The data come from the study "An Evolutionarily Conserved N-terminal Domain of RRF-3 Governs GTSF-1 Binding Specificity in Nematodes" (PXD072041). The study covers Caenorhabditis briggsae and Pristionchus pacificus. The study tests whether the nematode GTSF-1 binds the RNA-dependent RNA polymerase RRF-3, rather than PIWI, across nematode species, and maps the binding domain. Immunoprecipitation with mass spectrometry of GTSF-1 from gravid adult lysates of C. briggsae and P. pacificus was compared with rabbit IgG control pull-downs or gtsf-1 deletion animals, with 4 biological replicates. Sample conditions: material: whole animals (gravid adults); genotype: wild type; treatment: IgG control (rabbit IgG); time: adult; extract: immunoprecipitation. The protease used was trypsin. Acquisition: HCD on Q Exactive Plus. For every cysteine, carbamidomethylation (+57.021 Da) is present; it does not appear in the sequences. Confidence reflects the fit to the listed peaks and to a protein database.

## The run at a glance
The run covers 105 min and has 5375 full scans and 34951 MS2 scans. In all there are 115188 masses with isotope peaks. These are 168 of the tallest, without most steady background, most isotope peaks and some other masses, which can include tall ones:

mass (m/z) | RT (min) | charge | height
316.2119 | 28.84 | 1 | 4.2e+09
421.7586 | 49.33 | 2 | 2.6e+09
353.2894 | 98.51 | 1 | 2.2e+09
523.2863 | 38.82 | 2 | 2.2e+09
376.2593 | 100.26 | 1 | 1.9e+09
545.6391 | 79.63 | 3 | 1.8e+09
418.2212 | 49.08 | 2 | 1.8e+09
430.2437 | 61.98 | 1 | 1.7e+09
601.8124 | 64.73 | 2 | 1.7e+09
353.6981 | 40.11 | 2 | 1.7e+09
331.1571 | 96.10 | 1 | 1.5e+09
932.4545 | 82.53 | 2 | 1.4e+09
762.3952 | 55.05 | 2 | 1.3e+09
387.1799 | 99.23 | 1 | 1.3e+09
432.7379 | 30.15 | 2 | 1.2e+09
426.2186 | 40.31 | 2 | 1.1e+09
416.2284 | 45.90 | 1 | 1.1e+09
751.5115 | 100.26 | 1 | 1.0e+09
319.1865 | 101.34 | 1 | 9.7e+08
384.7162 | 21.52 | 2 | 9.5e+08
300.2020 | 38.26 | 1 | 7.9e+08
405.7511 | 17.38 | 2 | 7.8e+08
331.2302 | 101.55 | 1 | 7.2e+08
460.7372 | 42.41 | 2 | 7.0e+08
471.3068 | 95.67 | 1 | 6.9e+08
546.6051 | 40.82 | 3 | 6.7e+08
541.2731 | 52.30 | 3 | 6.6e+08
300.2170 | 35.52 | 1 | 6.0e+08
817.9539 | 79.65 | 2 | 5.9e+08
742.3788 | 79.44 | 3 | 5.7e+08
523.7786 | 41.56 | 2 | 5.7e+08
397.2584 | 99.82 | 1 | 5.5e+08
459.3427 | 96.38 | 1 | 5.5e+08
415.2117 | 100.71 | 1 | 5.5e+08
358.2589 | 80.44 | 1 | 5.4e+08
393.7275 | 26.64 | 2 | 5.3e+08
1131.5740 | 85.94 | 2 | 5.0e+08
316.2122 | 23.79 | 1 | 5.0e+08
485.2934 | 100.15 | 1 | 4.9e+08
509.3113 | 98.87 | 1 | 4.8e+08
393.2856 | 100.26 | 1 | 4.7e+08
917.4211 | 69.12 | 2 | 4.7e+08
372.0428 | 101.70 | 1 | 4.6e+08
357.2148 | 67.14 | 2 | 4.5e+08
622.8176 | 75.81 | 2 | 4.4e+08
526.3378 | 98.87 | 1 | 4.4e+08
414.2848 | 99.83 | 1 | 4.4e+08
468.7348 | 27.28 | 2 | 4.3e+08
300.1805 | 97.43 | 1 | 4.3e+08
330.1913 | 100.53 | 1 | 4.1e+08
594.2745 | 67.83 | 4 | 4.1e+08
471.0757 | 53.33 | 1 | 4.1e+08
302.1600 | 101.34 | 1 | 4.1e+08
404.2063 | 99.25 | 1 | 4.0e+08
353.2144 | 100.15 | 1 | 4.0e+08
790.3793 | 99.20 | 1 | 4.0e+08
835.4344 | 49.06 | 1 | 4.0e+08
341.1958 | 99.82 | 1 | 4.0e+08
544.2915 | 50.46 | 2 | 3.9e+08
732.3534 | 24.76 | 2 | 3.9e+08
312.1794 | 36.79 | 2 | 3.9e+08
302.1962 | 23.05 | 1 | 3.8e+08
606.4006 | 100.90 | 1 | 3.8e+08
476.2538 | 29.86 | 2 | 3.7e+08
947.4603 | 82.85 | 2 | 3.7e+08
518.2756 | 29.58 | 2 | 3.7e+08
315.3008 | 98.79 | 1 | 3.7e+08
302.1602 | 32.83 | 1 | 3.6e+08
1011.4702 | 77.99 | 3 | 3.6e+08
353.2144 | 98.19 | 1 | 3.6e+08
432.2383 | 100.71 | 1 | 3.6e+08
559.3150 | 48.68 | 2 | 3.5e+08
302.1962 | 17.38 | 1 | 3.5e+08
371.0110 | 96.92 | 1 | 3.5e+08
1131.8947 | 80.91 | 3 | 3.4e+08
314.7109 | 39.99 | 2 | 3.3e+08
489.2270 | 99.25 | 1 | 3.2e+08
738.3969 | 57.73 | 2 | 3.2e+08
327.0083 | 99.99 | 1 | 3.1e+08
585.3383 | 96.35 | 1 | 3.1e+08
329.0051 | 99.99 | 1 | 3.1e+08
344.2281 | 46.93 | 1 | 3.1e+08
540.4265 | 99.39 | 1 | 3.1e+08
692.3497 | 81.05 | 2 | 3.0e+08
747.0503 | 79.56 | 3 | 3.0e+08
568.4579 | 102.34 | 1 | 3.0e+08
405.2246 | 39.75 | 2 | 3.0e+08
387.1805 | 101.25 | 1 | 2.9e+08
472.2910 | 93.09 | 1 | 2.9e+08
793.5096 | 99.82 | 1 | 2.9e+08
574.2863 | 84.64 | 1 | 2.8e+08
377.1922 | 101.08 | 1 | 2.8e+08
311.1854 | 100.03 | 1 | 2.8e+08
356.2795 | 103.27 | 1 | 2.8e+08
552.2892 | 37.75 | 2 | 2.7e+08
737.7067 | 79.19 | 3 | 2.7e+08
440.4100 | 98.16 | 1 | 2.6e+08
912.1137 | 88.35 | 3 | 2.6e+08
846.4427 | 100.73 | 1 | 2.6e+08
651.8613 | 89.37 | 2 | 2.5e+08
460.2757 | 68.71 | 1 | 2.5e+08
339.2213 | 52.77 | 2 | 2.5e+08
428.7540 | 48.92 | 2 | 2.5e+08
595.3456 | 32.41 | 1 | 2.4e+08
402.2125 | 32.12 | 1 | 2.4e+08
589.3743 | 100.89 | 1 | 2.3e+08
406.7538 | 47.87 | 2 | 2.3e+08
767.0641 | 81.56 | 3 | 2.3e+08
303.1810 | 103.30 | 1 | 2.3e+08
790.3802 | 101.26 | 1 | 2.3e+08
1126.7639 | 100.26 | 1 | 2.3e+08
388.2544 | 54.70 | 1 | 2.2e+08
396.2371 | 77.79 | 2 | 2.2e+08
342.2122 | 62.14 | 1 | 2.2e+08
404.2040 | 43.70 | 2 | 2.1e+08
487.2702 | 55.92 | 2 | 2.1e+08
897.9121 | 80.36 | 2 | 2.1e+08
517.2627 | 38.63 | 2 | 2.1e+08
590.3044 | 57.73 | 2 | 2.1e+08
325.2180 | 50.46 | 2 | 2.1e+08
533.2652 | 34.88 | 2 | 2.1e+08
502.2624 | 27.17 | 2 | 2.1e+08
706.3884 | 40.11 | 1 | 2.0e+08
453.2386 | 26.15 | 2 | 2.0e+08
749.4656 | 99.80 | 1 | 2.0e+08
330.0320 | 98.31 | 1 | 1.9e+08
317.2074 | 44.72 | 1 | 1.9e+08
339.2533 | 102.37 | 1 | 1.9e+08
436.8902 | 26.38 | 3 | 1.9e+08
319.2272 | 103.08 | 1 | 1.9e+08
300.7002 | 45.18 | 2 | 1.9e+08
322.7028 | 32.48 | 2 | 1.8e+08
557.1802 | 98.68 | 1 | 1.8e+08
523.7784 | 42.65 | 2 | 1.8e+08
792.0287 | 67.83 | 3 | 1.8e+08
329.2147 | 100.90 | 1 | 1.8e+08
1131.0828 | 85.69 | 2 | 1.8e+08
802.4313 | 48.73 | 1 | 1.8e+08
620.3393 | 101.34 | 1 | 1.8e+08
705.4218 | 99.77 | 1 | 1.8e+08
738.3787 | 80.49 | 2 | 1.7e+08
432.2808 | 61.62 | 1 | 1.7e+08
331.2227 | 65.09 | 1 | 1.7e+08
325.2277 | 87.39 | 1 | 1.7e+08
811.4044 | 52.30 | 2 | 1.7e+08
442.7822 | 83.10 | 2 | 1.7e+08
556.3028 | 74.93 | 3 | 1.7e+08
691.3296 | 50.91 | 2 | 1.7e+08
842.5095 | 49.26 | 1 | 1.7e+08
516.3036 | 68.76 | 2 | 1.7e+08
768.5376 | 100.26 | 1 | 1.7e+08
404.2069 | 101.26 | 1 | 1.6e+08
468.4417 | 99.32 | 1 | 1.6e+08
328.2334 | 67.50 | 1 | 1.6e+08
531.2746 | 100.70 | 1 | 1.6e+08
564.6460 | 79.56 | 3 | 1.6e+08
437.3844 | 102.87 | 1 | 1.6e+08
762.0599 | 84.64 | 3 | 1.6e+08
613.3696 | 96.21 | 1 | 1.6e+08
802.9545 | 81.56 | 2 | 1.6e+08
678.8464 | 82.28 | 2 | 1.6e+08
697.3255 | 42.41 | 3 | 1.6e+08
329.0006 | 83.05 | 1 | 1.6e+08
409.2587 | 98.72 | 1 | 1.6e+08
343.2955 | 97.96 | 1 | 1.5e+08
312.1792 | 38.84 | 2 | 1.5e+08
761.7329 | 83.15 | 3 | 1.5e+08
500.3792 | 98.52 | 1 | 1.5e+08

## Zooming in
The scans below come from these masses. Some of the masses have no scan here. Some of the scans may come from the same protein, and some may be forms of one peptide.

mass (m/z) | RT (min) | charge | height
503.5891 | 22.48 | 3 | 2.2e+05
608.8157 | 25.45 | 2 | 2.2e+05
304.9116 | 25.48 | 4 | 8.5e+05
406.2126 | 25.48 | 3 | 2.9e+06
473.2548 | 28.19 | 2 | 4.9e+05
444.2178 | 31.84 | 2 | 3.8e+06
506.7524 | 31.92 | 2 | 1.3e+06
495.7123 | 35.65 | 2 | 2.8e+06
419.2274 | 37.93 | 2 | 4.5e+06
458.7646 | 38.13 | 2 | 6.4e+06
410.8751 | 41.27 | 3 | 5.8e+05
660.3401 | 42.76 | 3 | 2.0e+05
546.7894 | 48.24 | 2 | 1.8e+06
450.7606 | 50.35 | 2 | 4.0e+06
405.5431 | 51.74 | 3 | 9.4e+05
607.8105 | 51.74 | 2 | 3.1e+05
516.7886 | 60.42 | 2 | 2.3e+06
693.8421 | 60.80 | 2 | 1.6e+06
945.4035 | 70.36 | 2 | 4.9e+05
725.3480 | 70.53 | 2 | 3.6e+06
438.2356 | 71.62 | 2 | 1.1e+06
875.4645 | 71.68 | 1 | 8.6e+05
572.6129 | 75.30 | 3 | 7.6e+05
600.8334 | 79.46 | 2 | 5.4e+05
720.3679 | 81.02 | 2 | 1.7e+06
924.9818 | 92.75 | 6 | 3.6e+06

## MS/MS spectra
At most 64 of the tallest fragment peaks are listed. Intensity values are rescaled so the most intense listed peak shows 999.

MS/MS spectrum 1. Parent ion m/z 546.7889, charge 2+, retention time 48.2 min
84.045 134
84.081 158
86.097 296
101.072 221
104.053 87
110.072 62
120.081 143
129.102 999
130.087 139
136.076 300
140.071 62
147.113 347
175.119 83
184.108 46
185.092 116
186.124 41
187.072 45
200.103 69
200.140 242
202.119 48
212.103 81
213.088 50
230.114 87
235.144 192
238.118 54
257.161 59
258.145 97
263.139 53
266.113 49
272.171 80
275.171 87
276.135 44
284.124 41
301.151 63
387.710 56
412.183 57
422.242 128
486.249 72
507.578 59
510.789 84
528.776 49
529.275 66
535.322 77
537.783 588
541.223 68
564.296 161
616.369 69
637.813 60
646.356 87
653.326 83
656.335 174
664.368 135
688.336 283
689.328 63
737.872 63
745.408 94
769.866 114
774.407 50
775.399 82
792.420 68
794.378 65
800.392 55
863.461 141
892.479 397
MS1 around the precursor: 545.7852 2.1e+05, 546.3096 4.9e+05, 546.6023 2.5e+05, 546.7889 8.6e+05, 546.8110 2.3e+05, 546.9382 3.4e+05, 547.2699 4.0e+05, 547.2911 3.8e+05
Ion assignments: 84.045: imm. E-H2O, 84.081: imm. K-NH3, 86.097: imm. L/I, 101.072: a1, 120.081: imm. F, 129.102: y1-H2O, 130.087: y1-NH3, 147.113: y1, 200.103: int(AQ), 202.119: a2, 212.103: b2-H2O, 213.088: b2-NH3, 230.114: b2, 257.161: y2-H2O, 258.145: y2-NH3, 275.171: y2, 276.135: int(FQ), 284.124: b3-NH3, 301.151: b3, 387.710: y6-H2O 2+, 412.183: b4-NH3, 422.242: y3, 535.322: y4, 537.783: precursor-H2O 2+, 541.223: b5-NH3, 646.356: y5-H2O, 653.326: b6-H2O, 664.368: y5, 774.407: y6-H2O, 775.399: y6-NH3, 792.420: y6, 800.392: b7-H2O, 863.461: y7
Best candidate: QTAQELFQK, high, 99%
From: PAT complex subunit CCDC47 (WBGene00092147, A0A454XMQ8, Pristionchus pacificus)

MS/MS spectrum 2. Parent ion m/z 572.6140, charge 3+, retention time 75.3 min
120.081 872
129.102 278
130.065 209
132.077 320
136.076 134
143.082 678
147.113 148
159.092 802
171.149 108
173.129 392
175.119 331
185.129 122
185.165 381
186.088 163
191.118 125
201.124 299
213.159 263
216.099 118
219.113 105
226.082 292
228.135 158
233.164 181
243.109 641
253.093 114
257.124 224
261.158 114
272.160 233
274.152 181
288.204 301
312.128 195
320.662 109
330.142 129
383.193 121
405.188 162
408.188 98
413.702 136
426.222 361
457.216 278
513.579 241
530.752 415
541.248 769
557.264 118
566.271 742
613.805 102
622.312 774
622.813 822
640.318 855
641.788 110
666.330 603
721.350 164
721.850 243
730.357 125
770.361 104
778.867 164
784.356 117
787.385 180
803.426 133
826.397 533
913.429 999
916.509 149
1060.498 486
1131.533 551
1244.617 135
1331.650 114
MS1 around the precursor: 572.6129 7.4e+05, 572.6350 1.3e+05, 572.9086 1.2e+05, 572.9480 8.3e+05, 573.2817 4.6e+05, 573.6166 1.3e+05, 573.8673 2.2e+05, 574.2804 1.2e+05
Ion assignments: 120.081: imm. F, 143.082: b2, 159.092: imm. W, 173.129: int(SI-CO), 175.119: y1, 185.129: int(IA), 186.088: int(AN), 191.118: int(AF-CO), 201.124: int(SI), 216.099: int(QS), 219.113: int(AF), 243.109: int(NQ), 257.124: b3, 272.160: int(SIA), 320.662: y5 2+, 330.142: int(NQS), 405.188: y6-NH3 2+, 413.702: y6 2+, 426.222: y3, 457.216: y7 2+, 530.752: y8 2+, 541.248: y4, 557.264: y9-H2O 2+, 566.271: y9 2+, 613.805: y10-H2O 2+, 622.312: y5-H2O, 622.813: y10 2+, 640.318: y5, 666.330: y11 2+, 721.350: y12-H2O 2+, 721.850: y12-NH3 2+, 730.357: y12 2+, 778.867: y13-NH3 2+, 787.385: y13 2+, 826.397: y6, 913.429: y7, 1060.498: y8, 1131.533: y9, 1244.617: y10, 1331.650: y11
Best candidate: AANQSIAFSWVDNHR, high, 99%
From: PAT complex subunit CCDC47 (WBGene00092147, A0A454XMQ8, Pristionchus pacificus)

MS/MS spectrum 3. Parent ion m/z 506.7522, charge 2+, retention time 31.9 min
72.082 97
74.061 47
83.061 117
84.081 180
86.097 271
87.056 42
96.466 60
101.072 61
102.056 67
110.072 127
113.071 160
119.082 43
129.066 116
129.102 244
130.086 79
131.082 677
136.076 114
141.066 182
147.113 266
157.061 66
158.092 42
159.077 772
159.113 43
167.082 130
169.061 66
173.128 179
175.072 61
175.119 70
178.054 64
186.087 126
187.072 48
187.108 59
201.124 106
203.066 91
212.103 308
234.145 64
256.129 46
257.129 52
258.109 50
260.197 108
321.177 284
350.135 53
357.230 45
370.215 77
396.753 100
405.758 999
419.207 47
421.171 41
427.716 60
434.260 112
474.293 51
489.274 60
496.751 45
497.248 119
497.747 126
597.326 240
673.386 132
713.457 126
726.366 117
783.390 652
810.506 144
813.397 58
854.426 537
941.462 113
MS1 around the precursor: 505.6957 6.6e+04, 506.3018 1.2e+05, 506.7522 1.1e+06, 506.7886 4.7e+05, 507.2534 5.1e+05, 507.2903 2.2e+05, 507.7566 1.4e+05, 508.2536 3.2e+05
Ion assignments: 84.081: imm. K-NH3, 86.097: imm. L/I, 101.072: int(AG-CO), 102.056: imm. E, 129.066: int(AG), 129.102: y1-H2O, 130.086: y1-NH3, 131.082: a2, 136.076: imm. Y, 141.066: b2-H2O, 147.113: y1, 157.061: int(SS-H2O), 159.077: b2, 169.061: int(GE-H2O), 173.128: int(IS-CO), 175.072: int(SS), 187.072: int(GE), 201.124: int(IS), 212.103: b3-H2O, 234.145: y2, 258.109: int(AGE), 321.177: y3, 350.135: int(GEY), 419.207: y8-NH3 2+, 421.171: int(AGEY), 427.716: y8 2+, 434.260: y4, 497.747: precursor-H2O 2+, 597.326: y5, 726.366: y6, 783.390: y7, 854.426: y8, 941.462: y9
Best candidate: ASAGEYISSK, high, 99%
From: Pbs-5 (WBGene00100247, A0A2A6BL20, Pristionchus pacificus)

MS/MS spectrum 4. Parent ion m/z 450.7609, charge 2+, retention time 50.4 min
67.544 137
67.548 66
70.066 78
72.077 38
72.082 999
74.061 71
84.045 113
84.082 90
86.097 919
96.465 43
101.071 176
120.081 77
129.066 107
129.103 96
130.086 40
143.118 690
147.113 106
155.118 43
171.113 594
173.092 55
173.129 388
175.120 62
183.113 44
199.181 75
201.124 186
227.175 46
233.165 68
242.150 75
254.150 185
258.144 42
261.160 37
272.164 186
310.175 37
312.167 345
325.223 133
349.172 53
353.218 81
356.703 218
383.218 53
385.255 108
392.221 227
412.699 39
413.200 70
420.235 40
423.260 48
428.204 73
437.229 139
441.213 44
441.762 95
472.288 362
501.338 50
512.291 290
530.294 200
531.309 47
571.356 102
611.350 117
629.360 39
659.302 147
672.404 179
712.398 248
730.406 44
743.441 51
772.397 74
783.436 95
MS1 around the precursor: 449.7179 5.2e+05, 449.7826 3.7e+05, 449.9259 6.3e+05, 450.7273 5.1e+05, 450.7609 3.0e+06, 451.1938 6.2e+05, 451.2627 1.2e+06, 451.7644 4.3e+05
Ion assignments: nothing assigned
Best candidate: none found

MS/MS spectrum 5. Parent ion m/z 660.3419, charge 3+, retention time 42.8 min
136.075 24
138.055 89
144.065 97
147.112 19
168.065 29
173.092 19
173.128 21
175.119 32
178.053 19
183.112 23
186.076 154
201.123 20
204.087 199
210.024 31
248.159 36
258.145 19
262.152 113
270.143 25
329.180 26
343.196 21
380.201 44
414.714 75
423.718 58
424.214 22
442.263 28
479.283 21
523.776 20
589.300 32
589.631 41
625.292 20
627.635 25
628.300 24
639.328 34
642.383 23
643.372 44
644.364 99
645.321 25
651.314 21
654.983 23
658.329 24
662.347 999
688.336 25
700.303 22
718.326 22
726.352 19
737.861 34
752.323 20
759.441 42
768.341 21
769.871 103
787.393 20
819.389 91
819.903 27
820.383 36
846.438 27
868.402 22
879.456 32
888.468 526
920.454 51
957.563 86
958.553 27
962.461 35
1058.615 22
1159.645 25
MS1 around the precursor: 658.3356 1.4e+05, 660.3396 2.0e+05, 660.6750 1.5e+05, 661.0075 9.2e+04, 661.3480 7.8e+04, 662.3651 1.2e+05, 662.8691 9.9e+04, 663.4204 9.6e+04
Ion assignments: 138.055: ox HexNAc fragment, 144.065: ox HexNAc fragment, 147.112: y1, 168.065: ox HexNAc-2H2O, 186.076: ox HexNAc-H2O, 204.087: ox HexNAc, 248.159: y2, 258.145: b2, 479.283: y9 2+, 718.326: b6, 888.468: Y0 2+, 957.563: y9, 1058.615: y10, 1159.645: y11
Best candidate: KEEETTTPTPTVTITK plus O-linked sugar of composition HexNAc1 (+203.079 Da), site not determined, fairly high, 90%
From: PAT complex subunit CCDC47 (WBGene00092147, A0A454XMQ8, Pristionchus pacificus)

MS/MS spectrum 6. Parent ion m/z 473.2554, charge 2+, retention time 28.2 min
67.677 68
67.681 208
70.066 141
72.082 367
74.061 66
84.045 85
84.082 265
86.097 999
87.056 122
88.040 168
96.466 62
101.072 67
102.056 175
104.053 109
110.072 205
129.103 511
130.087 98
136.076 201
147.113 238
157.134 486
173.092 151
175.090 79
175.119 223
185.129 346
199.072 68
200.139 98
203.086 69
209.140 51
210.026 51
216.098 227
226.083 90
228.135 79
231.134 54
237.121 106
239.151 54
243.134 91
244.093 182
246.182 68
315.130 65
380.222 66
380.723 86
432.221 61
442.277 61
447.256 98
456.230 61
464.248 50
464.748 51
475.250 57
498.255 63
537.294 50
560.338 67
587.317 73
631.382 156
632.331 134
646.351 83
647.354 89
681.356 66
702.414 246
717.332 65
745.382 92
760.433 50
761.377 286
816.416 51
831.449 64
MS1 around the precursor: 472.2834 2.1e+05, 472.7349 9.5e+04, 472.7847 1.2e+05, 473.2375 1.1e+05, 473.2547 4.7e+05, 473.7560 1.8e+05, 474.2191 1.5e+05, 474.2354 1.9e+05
Ion assignments: 72.082: imm. V, 84.045: imm. E-H2O, 84.082: imm. K-NH3, 86.097: imm. L/I, 87.056: a1, 102.056: imm. E, 129.103: y1-H2O, 130.087: y1-NH3, 147.113: y1, 216.098: a2, 226.083: b2-H2O, 244.093: b2, 246.182: y2, 315.130: b3, 447.256: y4, 464.248: precursor-H2O 2+, 464.748: precursor-H2O 2+ M+1, 560.338: y5, 631.382: y6, 702.414: y7, 831.449: y8
Best candidate: NEAALNSVK, high, 99%
From: Dehydrogenase (WBGene00097305, A0A2A6BSF2, Pristionchus pacificus)

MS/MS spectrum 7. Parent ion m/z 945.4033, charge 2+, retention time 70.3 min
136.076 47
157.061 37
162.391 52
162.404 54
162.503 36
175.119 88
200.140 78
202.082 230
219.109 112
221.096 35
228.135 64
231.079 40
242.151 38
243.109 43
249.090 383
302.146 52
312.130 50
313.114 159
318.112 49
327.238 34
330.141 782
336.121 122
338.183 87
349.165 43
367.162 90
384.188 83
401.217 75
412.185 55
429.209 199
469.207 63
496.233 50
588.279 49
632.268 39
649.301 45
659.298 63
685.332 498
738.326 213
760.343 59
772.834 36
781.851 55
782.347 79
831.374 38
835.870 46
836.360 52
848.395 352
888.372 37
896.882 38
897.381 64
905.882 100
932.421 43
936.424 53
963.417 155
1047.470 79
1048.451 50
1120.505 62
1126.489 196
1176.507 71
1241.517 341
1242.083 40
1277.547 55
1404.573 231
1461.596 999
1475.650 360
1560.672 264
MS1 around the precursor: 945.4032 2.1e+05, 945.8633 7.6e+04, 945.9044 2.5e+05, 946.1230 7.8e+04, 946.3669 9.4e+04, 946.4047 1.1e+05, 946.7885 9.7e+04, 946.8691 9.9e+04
Ion assignments: 136.076: imm. Y, 175.119: y1, 200.140: int(QV-CO), 202.082: b2, 228.135: int(QV), 243.109: int(NQ), 302.146: a3, 312.130: b3-H2O, 313.114: b3-NH3, 330.141: b3, 336.121: int(GYD), 338.183: y2, 401.217: a4, 412.185: b4-NH3, 429.209: b4, 469.207: b5-NH3, 588.279: y4, 632.268: b6-NH3, 649.301: b6, 685.332: y5, 831.374: y6-NH3, 835.870: y13-H2O 2+, 836.360: y13-NH3 2+, 848.395: y6, 963.417: y7, 1126.489: y8, 1241.517: y9, 1404.573: y10, 1461.596: y11, 1560.672: y12
Best candidate: SNQVGYDYDYPSYYR, high, 99%
From: Uncharacterized protein (WBGene00097049, A0A2A6BDL6, Pristionchus pacificus)

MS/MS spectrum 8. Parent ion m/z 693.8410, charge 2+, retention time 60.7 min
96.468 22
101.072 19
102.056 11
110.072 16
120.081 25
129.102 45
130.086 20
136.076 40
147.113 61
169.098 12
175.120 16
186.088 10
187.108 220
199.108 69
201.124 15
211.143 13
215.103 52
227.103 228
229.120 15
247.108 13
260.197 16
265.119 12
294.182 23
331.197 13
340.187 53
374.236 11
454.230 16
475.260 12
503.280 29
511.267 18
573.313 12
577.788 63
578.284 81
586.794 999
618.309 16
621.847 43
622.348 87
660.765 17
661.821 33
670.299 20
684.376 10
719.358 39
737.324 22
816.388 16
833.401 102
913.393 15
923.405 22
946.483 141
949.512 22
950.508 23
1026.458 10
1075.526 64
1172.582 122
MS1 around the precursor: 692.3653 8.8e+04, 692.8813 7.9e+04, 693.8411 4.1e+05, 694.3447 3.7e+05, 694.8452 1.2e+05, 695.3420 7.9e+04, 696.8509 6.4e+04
Ion assignments: 102.056: imm. E, 129.102: y1-H2O, 130.086: y1-NH3, 147.113: y1, 187.108: a2, 199.108: int(PE-CO), 215.103: b2, 227.103: int(PE), 260.197: y2, 340.187: int(PEL), 374.236: y3, 454.230: int(PELN), 503.280: y4, 577.788: y10-H2O 2+, 578.284: y10-NH3 2+, 586.794: y10 2+, 618.309: y5, 719.358: y6, 833.401: y7, 946.483: y8, 1075.526: y9, 1172.582: y10
Best candidate: DVPELNTDENIK, high, 99%
From: PAT complex subunit CCDC47 (WBGene00092147, A0A454XMQ8, Pristionchus pacificus)

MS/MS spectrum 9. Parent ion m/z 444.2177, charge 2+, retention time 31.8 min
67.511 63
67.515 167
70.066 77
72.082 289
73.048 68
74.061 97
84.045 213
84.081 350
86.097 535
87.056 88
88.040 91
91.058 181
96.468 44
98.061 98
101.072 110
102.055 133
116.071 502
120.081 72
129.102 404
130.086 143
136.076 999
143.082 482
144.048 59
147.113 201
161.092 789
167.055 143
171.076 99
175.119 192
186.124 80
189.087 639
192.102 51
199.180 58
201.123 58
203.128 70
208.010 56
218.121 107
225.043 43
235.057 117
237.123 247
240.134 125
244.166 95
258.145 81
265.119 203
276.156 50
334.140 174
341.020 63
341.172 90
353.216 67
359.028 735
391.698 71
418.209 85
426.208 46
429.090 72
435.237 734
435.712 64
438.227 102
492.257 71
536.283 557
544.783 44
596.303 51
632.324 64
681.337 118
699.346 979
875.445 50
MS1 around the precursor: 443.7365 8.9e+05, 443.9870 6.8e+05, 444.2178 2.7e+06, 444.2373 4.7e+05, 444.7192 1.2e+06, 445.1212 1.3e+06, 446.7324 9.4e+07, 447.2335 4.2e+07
Ion assignments: 70.066: imm. P, 74.061: imm. T, 136.076: imm. Y, 161.092: a2, 171.076: b2-H2O, 175.119: y1, 189.087: b2, 237.123: int(TY-CO), 265.119: int(TY), 334.140: b3-H2O, 341.172: y5-H2O 2+, 391.698: y6-H2O 2+, 418.209: y3-NH3, 435.237: y3, 536.283: y4, 681.337: y5-H2O, 699.346: y5
Best candidate: STYTPYR, high, 98%
From: Uncharacterized protein (WBGene00097049, A0A2A6BDL6, Pristionchus pacificus)

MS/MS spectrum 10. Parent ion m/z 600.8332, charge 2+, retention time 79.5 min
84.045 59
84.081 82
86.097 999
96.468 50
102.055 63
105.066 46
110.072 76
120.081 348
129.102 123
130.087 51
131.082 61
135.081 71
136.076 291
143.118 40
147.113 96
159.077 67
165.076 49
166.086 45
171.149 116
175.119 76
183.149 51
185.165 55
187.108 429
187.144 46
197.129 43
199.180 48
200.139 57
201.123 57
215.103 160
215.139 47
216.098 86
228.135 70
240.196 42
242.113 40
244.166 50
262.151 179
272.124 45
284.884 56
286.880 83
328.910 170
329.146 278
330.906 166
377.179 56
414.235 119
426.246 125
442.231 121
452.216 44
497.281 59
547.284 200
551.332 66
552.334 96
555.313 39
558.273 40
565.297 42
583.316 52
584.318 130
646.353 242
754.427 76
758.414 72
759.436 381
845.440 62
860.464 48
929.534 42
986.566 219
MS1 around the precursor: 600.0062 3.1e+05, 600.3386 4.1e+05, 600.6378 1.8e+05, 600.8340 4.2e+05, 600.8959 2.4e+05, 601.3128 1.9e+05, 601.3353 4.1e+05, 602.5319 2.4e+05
Ion assignments: 86.097: imm. L/I, 175.119: y1, 187.108: a2, 215.103: b2, 228.135: int(GGI), 262.151: y2, 272.124: b3, 329.146: b4, 377.179: y3, 414.235: a5, 442.231: b5, 547.284: y5, 555.313: b6, 646.353: y6, 759.436: y7, 929.534: y9, 986.566: y10
Best candidate: DVGGIIVAVDSR, high, 99%
From: Pbs-5 (WBGene00100247, A0A2A6BL20, Pristionchus pacificus)

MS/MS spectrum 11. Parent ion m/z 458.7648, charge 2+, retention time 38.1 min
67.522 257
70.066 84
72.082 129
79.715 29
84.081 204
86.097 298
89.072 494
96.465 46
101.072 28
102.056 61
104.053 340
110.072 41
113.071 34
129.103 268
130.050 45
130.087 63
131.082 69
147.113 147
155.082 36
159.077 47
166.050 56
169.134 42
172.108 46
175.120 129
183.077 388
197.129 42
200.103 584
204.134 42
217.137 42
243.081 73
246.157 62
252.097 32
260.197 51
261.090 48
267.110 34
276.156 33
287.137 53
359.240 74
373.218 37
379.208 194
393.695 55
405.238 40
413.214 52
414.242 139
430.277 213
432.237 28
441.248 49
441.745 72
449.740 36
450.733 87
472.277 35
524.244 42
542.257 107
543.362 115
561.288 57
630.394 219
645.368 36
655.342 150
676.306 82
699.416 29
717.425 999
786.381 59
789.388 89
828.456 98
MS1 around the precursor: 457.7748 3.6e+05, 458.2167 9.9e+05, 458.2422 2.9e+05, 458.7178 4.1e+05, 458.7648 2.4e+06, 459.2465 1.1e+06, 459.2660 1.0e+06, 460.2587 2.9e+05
Ion assignments: 86.097: imm. L/I, 101.072: imm. Q, 172.108: a2, 175.120: y1, 183.077: b2-NH3, 200.103: b2, 246.157: y2, 287.137: b3, 359.240: y3, 414.242: y8-H2O 2+, 430.277: y4, 543.362: y5, 630.394: y6, 699.416: y7-H2O, 717.425: y7, 828.456: y8-NH3
Best candidate: AQSSLALAR, high, 99%
From: Uncharacterized protein (WBGene00097049, A0A2A6BDL6, Pristionchus pacificus)

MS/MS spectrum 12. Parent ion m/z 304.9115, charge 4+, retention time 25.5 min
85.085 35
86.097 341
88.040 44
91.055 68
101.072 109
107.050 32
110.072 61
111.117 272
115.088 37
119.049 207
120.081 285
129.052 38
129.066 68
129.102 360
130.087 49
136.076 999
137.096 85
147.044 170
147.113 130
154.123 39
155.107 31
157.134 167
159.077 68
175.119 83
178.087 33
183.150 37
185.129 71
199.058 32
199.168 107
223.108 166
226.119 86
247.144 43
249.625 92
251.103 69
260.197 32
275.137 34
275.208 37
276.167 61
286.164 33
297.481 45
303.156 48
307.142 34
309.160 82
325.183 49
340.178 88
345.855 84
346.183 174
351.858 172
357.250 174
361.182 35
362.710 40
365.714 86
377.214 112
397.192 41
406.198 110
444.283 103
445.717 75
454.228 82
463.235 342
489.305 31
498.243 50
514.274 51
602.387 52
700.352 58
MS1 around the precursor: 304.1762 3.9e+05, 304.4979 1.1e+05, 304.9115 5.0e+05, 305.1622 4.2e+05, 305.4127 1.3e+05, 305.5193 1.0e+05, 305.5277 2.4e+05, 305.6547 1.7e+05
Ion assignments: 101.072: imm. Q, 110.072: imm. H, 136.076: imm. Y, 175.119: y1, 275.137: b2-NH3, 276.167: y2, 309.160: y7 3+, 351.858: y8 3+, 377.214: y3, 406.198: y6-NH3 2+, 454.228: y7-H2O 2+, 463.235: y7 2+, 514.274: y4, 700.352: y5
Best candidate: YKPQWHTTR, high, 99%
From: Uncharacterized protein (WBGene00097049, A0A2A6BDL6, Pristionchus pacificus)

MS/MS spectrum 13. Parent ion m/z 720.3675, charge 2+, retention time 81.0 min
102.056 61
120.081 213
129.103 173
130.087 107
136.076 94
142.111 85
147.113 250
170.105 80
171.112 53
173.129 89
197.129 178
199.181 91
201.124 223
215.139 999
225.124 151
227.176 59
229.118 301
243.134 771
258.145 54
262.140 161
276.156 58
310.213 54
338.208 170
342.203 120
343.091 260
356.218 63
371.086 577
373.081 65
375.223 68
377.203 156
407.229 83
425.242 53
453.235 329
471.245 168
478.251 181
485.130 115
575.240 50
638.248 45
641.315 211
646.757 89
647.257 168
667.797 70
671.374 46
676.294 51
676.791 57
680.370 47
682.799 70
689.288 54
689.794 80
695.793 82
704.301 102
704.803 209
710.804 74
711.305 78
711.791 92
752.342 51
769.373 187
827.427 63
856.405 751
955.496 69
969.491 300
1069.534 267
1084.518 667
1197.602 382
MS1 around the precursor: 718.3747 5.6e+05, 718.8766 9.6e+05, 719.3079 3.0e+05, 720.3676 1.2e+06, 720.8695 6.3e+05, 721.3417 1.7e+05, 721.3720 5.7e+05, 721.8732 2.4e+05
Ion assignments: 102.056: a1, 129.103: y1-H2O, 130.087: y1-NH3, 136.076: imm. Y, 147.113: y1, 173.129: int(LS-CO), 199.181: int(LL-CO), 201.124: int(LS), 215.139: a2, 225.124: b2-H2O, 227.176: int(LL), 229.118: int(LD), 243.134: b2, 258.145: y2-H2O, 276.156: y2, 338.208: b3-H2O, 342.203: int(LLD), 356.218: b3, 377.203: y3, 453.235: b4-H2O, 471.245: b4, 478.251: y4, 641.315: y5, 752.342: y6-NH3, 769.373: y6, 856.405: y7, 969.491: y8, 1084.518: y9, 1197.602: y10
Best candidate: ELLDLSQYTTEK, high, 99%
From: PAT complex subunit CCDC47 (WBGene00092147, A0A454XMQ8, Pristionchus pacificus)

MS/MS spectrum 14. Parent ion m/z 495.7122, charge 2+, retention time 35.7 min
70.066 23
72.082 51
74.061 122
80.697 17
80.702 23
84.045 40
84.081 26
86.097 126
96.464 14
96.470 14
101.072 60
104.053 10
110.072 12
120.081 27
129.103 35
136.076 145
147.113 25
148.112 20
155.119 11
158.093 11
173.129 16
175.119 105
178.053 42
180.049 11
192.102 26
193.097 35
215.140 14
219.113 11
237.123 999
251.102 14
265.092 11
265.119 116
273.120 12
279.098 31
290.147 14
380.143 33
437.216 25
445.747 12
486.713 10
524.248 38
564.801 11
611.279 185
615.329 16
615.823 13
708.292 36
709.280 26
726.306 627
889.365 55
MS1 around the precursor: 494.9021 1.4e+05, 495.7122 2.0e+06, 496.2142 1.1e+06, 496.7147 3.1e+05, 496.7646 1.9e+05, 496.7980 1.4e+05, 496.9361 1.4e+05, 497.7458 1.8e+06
Ion assignments: 74.061: a1, 120.081: imm. F, 136.076: imm. Y, 158.093: y1-NH3, 175.119: y1, 237.123: a2, 251.102: int(YD-CO), 265.119: b2, 273.120: y2-NH3, 279.098: int(YD), 290.147: y2, 380.143: b3, 437.216: y3, 486.713: precursor-H2O 2+, 524.248: y4, 611.279: y5, 708.292: y6-H2O, 709.280: y6-NH3, 726.306: y6, 889.365: y7
Best candidate: TYDSSFDR, high, 99%
From: Uncharacterized protein (WBGene00097049, A0A2A6BDL6, Pristionchus pacificus)

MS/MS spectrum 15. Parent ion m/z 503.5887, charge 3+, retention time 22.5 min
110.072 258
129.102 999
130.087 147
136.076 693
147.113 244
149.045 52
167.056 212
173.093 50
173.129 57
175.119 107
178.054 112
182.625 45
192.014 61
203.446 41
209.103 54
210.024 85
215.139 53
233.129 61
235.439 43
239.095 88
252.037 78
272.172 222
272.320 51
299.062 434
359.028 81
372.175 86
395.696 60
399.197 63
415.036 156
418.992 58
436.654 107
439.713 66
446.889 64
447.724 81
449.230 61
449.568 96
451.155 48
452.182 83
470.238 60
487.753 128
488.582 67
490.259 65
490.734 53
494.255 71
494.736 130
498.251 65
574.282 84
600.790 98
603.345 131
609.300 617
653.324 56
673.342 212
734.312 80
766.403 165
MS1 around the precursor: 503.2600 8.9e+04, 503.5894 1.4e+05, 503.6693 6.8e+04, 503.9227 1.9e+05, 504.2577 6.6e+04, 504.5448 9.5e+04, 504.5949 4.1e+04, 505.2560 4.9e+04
Ion assignments: 110.072: imm. H, 129.102: y1-H2O, 130.087: y1-NH3, 136.076: imm. Y, 147.113: y1, 173.093: y3-NH3 2+, 209.103: int(AH), 372.175: b6 2+, 449.230: y11 3+, 449.568: y11 3+ M+1, 487.753: y8 2+, 490.259: y4, 574.282: b9 2+, 600.790: y10-NH3 2+, 603.345: y5, 609.300: y10 2+, 673.342: y11 2+, 766.403: y6
Best candidate: YKNEAHYIQNTK, high, 98%
From: Beta'-coat protein (WBGene00101116, A0A2A6BY80, Pristionchus pacificus)

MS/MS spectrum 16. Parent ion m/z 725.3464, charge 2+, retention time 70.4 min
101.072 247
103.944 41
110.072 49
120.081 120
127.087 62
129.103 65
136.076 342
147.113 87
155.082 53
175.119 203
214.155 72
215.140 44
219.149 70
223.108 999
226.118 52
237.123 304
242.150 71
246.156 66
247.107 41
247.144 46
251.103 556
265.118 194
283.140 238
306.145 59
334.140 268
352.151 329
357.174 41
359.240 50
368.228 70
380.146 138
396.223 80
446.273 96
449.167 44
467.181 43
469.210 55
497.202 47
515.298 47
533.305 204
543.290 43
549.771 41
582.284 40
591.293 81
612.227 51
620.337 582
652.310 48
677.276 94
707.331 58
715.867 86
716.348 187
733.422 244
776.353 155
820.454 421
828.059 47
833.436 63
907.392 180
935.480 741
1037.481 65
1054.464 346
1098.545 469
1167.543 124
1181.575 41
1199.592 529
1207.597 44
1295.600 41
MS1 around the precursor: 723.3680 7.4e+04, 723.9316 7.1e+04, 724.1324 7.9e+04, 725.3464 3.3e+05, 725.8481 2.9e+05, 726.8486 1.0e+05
Ion assignments: 136.076: imm. Y, 175.119: y1, 223.108: a2, 237.123: int(YT-CO), 246.156: y2, 247.107: int(YT-H2O), 251.103: b2, 265.118: int(YT), 334.140: b3-H2O, 352.151: b3, 359.240: y3, 380.146: int(TYD), 446.273: y4, 467.181: int(TYDS), 497.202: b4-H2O, 515.298: y5-H2O, 533.305: y5, 549.771: y10 2+, 591.293: y11-H2O 2+, 612.227: b5-H2O, 620.337: y6, 716.348: precursor-H2O 2+, 733.422: y7, 820.454: y8, 935.480: y9, 1098.545: y10, 1181.575: y11-H2O, 1199.592: y11
Best candidate: SYTYDSLSSSLAR, high, 99%
From: Uncharacterized protein (WBGene00097049, A0A2A6BDL6, Pristionchus pacificus)

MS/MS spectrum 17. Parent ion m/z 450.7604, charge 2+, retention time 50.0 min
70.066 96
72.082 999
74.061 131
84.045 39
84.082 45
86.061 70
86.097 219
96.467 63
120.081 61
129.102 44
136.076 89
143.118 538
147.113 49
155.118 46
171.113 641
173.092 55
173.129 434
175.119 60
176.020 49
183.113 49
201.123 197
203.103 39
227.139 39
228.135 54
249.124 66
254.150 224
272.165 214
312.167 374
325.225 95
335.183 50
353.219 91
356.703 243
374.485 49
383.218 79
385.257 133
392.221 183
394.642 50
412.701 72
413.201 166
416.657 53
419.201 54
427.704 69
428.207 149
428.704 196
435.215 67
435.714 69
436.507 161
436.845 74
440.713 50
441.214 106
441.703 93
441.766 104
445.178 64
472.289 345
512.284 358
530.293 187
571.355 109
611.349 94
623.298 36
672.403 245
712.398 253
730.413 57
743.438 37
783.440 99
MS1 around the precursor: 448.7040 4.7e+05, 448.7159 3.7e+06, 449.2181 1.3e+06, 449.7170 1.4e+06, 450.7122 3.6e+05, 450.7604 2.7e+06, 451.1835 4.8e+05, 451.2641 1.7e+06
Ion assignments: nothing assigned
Best candidate: none found

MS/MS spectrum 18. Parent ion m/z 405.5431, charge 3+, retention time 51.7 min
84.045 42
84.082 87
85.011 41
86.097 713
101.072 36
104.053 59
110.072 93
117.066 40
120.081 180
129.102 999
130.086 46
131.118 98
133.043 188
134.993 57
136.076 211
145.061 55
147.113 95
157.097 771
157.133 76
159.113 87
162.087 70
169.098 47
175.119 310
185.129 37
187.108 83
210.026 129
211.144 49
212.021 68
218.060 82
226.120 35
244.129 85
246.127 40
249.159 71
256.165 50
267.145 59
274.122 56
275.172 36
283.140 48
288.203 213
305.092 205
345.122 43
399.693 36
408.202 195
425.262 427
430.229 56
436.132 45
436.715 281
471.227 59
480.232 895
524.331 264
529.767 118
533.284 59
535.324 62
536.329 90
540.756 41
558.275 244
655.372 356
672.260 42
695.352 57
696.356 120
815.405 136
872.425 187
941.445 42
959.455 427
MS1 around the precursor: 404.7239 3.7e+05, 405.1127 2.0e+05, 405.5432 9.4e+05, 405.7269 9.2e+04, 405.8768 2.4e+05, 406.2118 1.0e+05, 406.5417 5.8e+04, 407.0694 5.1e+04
Ion assignments: 86.097: imm. L/I, 104.053: imm. M, 110.072: imm. H, 117.066: int(SG-CO), 129.102: a2, 133.043: imm. C(cam), 145.061: int(SG), 157.097: b2, 159.113: int(VS-CO), 169.098: int(VS-H2O), 175.119: y1, 187.108: int(VS), 218.060: int(GC), 226.120: int(GVS-H2O), 244.129: int(GVS), 256.165: b3, 288.203: y2, 305.092: int(SGC), 399.693: y6-NH3 2+, 408.202: y6 2+, 425.262: y3, 436.132: int(SGCM), 436.715: y7 2+, 471.227: y8-H2O 2+, 480.232: y8 2+, 524.331: y4, 529.767: y9 2+, 558.275: y10 2+, 655.372: y5, 815.405: y6, 872.425: y7, 941.445: y8-H2O, 959.455: y8
Best candidate: VGVSGCMVHIR, high, 99%
From: PAT complex subunit CCDC47 (WBGene00092147, A0A454XMQ8, Pristionchus pacificus)

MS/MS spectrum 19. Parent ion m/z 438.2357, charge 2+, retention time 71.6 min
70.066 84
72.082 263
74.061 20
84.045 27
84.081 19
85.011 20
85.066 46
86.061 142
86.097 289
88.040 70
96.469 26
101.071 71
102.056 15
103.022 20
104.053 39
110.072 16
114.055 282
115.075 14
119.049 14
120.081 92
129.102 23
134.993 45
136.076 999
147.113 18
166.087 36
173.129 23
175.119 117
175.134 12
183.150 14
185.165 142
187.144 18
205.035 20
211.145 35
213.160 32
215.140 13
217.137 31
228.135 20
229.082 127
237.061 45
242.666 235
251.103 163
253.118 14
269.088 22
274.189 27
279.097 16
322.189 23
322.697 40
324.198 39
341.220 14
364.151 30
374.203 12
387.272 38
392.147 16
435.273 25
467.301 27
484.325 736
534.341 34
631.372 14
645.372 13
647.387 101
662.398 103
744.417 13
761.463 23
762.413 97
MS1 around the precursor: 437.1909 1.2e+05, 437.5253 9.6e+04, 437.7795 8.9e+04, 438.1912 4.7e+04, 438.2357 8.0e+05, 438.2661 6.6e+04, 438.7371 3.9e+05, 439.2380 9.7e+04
Ion assignments: 70.066: imm. P, 72.082: imm. V, 86.061: a1, 86.097: imm. L/I, 88.040: imm. D, 114.055: b1, 136.076: imm. Y, 175.119: y1, 183.150: int(PL-CO), 185.165: int(LV-CO), 211.145: int(PL), 213.160: int(LV), 229.082: b2, 242.666: y4 2+, 251.103: int(DY-CO), 274.189: y2, 279.097: int(DY), 324.198: y5 2+, 364.151: a3, 387.272: y3, 392.147: b3, 467.301: y4-NH3, 484.325: y4, 647.387: y5, 762.413: y6
Best candidate: (ac)-ADYPLVR, high, 99%
From: Uncharacterized protein (WBGene00097049, A0A2A6BDL6, Pristionchus pacificus)

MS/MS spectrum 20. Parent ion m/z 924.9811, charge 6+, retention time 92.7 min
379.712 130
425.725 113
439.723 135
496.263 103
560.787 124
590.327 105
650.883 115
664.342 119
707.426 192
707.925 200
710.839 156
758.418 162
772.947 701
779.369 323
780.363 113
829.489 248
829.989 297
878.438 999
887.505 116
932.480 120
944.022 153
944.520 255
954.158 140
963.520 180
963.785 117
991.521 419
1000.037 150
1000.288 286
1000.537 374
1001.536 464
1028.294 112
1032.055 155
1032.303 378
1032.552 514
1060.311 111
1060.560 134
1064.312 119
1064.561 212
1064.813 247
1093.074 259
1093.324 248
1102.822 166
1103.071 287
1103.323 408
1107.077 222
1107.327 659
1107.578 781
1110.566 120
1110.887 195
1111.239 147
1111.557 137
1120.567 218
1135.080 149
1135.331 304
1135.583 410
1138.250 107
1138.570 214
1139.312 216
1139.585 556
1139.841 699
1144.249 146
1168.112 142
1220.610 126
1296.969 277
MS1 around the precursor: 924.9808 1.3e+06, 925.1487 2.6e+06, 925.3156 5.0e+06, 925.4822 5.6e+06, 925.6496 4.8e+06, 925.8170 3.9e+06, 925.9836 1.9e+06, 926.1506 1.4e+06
Ion assignments: nothing assigned
Best candidate: unassigned

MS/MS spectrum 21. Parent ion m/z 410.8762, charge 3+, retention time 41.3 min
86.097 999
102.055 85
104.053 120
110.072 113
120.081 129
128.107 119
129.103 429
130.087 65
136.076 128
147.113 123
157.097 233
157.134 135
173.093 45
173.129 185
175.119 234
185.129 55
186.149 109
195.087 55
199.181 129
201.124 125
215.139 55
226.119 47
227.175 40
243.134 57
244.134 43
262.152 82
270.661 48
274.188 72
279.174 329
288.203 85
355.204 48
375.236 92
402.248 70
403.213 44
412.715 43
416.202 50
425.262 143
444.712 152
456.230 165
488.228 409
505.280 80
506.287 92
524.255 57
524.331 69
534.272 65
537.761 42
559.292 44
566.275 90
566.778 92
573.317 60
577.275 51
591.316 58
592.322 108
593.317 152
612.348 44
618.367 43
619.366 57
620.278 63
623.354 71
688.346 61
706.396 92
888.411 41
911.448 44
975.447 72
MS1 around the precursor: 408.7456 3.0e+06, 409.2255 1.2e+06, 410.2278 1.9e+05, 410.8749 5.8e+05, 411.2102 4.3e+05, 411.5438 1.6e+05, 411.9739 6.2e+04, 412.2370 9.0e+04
Compared with scan 18, the neutral mass is about 16.00 Da heavier. Recurring here: scan 18's b2, y1, y2, y3 and y4. Moved by the same mass, divided by the ion's charge: scan 18's y6 2+ to 416.202, y7 to 888.411, y7 2+ to 444.712, y8 to 975.447, y8 2+ to 488.228.
Ion assignments: 86.097: imm. L/I, 104.053: imm. M, 110.072: imm. H, 129.103: a2, 157.097: b2, 175.119: y1, 288.203: y2, 412.715: y7-CH4SO 2+, 416.202: y6 2+, 425.262: y3, 444.712: y7 2+, 456.230: y8-CH4SO 2+, 488.228: y8 2+, 524.331: y4, 534.272: y10-CH4SO 2+, 537.761: y9 2+, 566.275: y10 2+, 566.778: y10 2+ M+1, 888.411: y7, 911.448: y8-CH4SO, 975.447: y8
Best candidate: VGVSGCM(ox)VHIR, high, 99%
From: PAT complex subunit CCDC47 (WBGene00092147, A0A454XMQ8, Pristionchus pacificus)

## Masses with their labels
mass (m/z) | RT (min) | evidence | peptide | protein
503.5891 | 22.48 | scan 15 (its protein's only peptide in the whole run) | YKNEAHYIQNTK | Beta'-coat protein (A0A2A6BY80) (rests on one peptide)
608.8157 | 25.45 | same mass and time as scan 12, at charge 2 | YKPQWHTTR | Uncharacterized protein (A0A2A6BDL6)
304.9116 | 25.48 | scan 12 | YKPQWHTTR | Uncharacterized protein (A0A2A6BDL6)
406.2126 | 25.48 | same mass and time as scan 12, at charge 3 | YKPQWHTTR | Uncharacterized protein (A0A2A6BDL6)
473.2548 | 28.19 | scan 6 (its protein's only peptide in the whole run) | NEAALNSVK | Dehydrogenase (A0A2A6BSF2) (rests on one peptide)
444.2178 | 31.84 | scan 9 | STYTPYR | Uncharacterized protein (A0A2A6BDL6)
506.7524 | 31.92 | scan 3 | ASAGEYISSK | Pbs-5 (A0A2A6BL20)
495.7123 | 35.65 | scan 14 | TYDSSFDR | Uncharacterized protein (A0A2A6BDL6)
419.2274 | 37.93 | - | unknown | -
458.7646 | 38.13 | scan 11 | AQSSLALAR | Uncharacterized protein (A0A2A6BDL6)
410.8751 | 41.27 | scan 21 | VGVSGCM(ox)VHIR | PAT complex subunit CCDC47 (A0A454XMQ8)
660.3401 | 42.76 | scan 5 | KEEETTTPTPTVTITK with O-linked sugar of composition HexNAc1 (+203.079 Da); the site is not settled | PAT complex subunit CCDC47 (A0A454XMQ8)
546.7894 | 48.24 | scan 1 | QTAQELFQK | PAT complex subunit CCDC47 (A0A454XMQ8)
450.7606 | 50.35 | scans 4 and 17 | unknown | -
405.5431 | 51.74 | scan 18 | VGVSGCMVHIR | PAT complex subunit CCDC47 (A0A454XMQ8)
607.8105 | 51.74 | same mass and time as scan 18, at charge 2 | VGVSGCMVHIR | PAT complex subunit CCDC47 (A0A454XMQ8)
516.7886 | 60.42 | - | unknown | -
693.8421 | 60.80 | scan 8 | DVPELNTDENIK | PAT complex subunit CCDC47 (A0A454XMQ8)
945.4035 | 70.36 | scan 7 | SNQVGYDYDYPSYYR | Uncharacterized protein (A0A2A6BDL6)
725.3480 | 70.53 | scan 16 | SYTYDSLSSSLAR | Uncharacterized protein (A0A2A6BDL6)
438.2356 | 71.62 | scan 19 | (ac)-ADYPLVR | Uncharacterized protein (A0A2A6BDL6)
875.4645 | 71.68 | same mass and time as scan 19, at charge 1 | (ac)-ADYPLVR | Uncharacterized protein (A0A2A6BDL6)
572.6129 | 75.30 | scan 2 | AANQSIAFSWVDNHR | PAT complex subunit CCDC47 (A0A454XMQ8)
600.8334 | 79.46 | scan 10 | DVGGIIVAVDSR | Pbs-5 (A0A2A6BL20)
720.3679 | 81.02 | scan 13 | ELLDLSQYTTEK | PAT complex subunit CCDC47 (A0A454XMQ8)
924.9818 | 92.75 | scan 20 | unknown | -

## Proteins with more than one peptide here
- Scans 1, 2, 5, 8, 13, 18 and 21: 6 peptides of PAT complex subunit CCDC47 (WBGene00092147, A0A454XMQ8, Pristionchus pacificus). These scans cover residues 41-56, 93-104, 146-160, 200-210, 262-273 and 394-402 of its 461 residues.
- Scans 3 and 10: 2 peptides of Pbs-5 (WBGene00100247, A0A2A6BL20, Pristionchus pacificus). These scans cover residues 82-103 of its 261 residues.
- Scans 7, 9, 11, 12, 14, 16 and 19: 7 peptides of Uncharacterized protein (WBGene00097049, A0A2A6BDL6, Pristionchus pacificus). These scans cover residues 2-17, 44-52, 146-160, 162-169 and 173-192 of its 255 residues.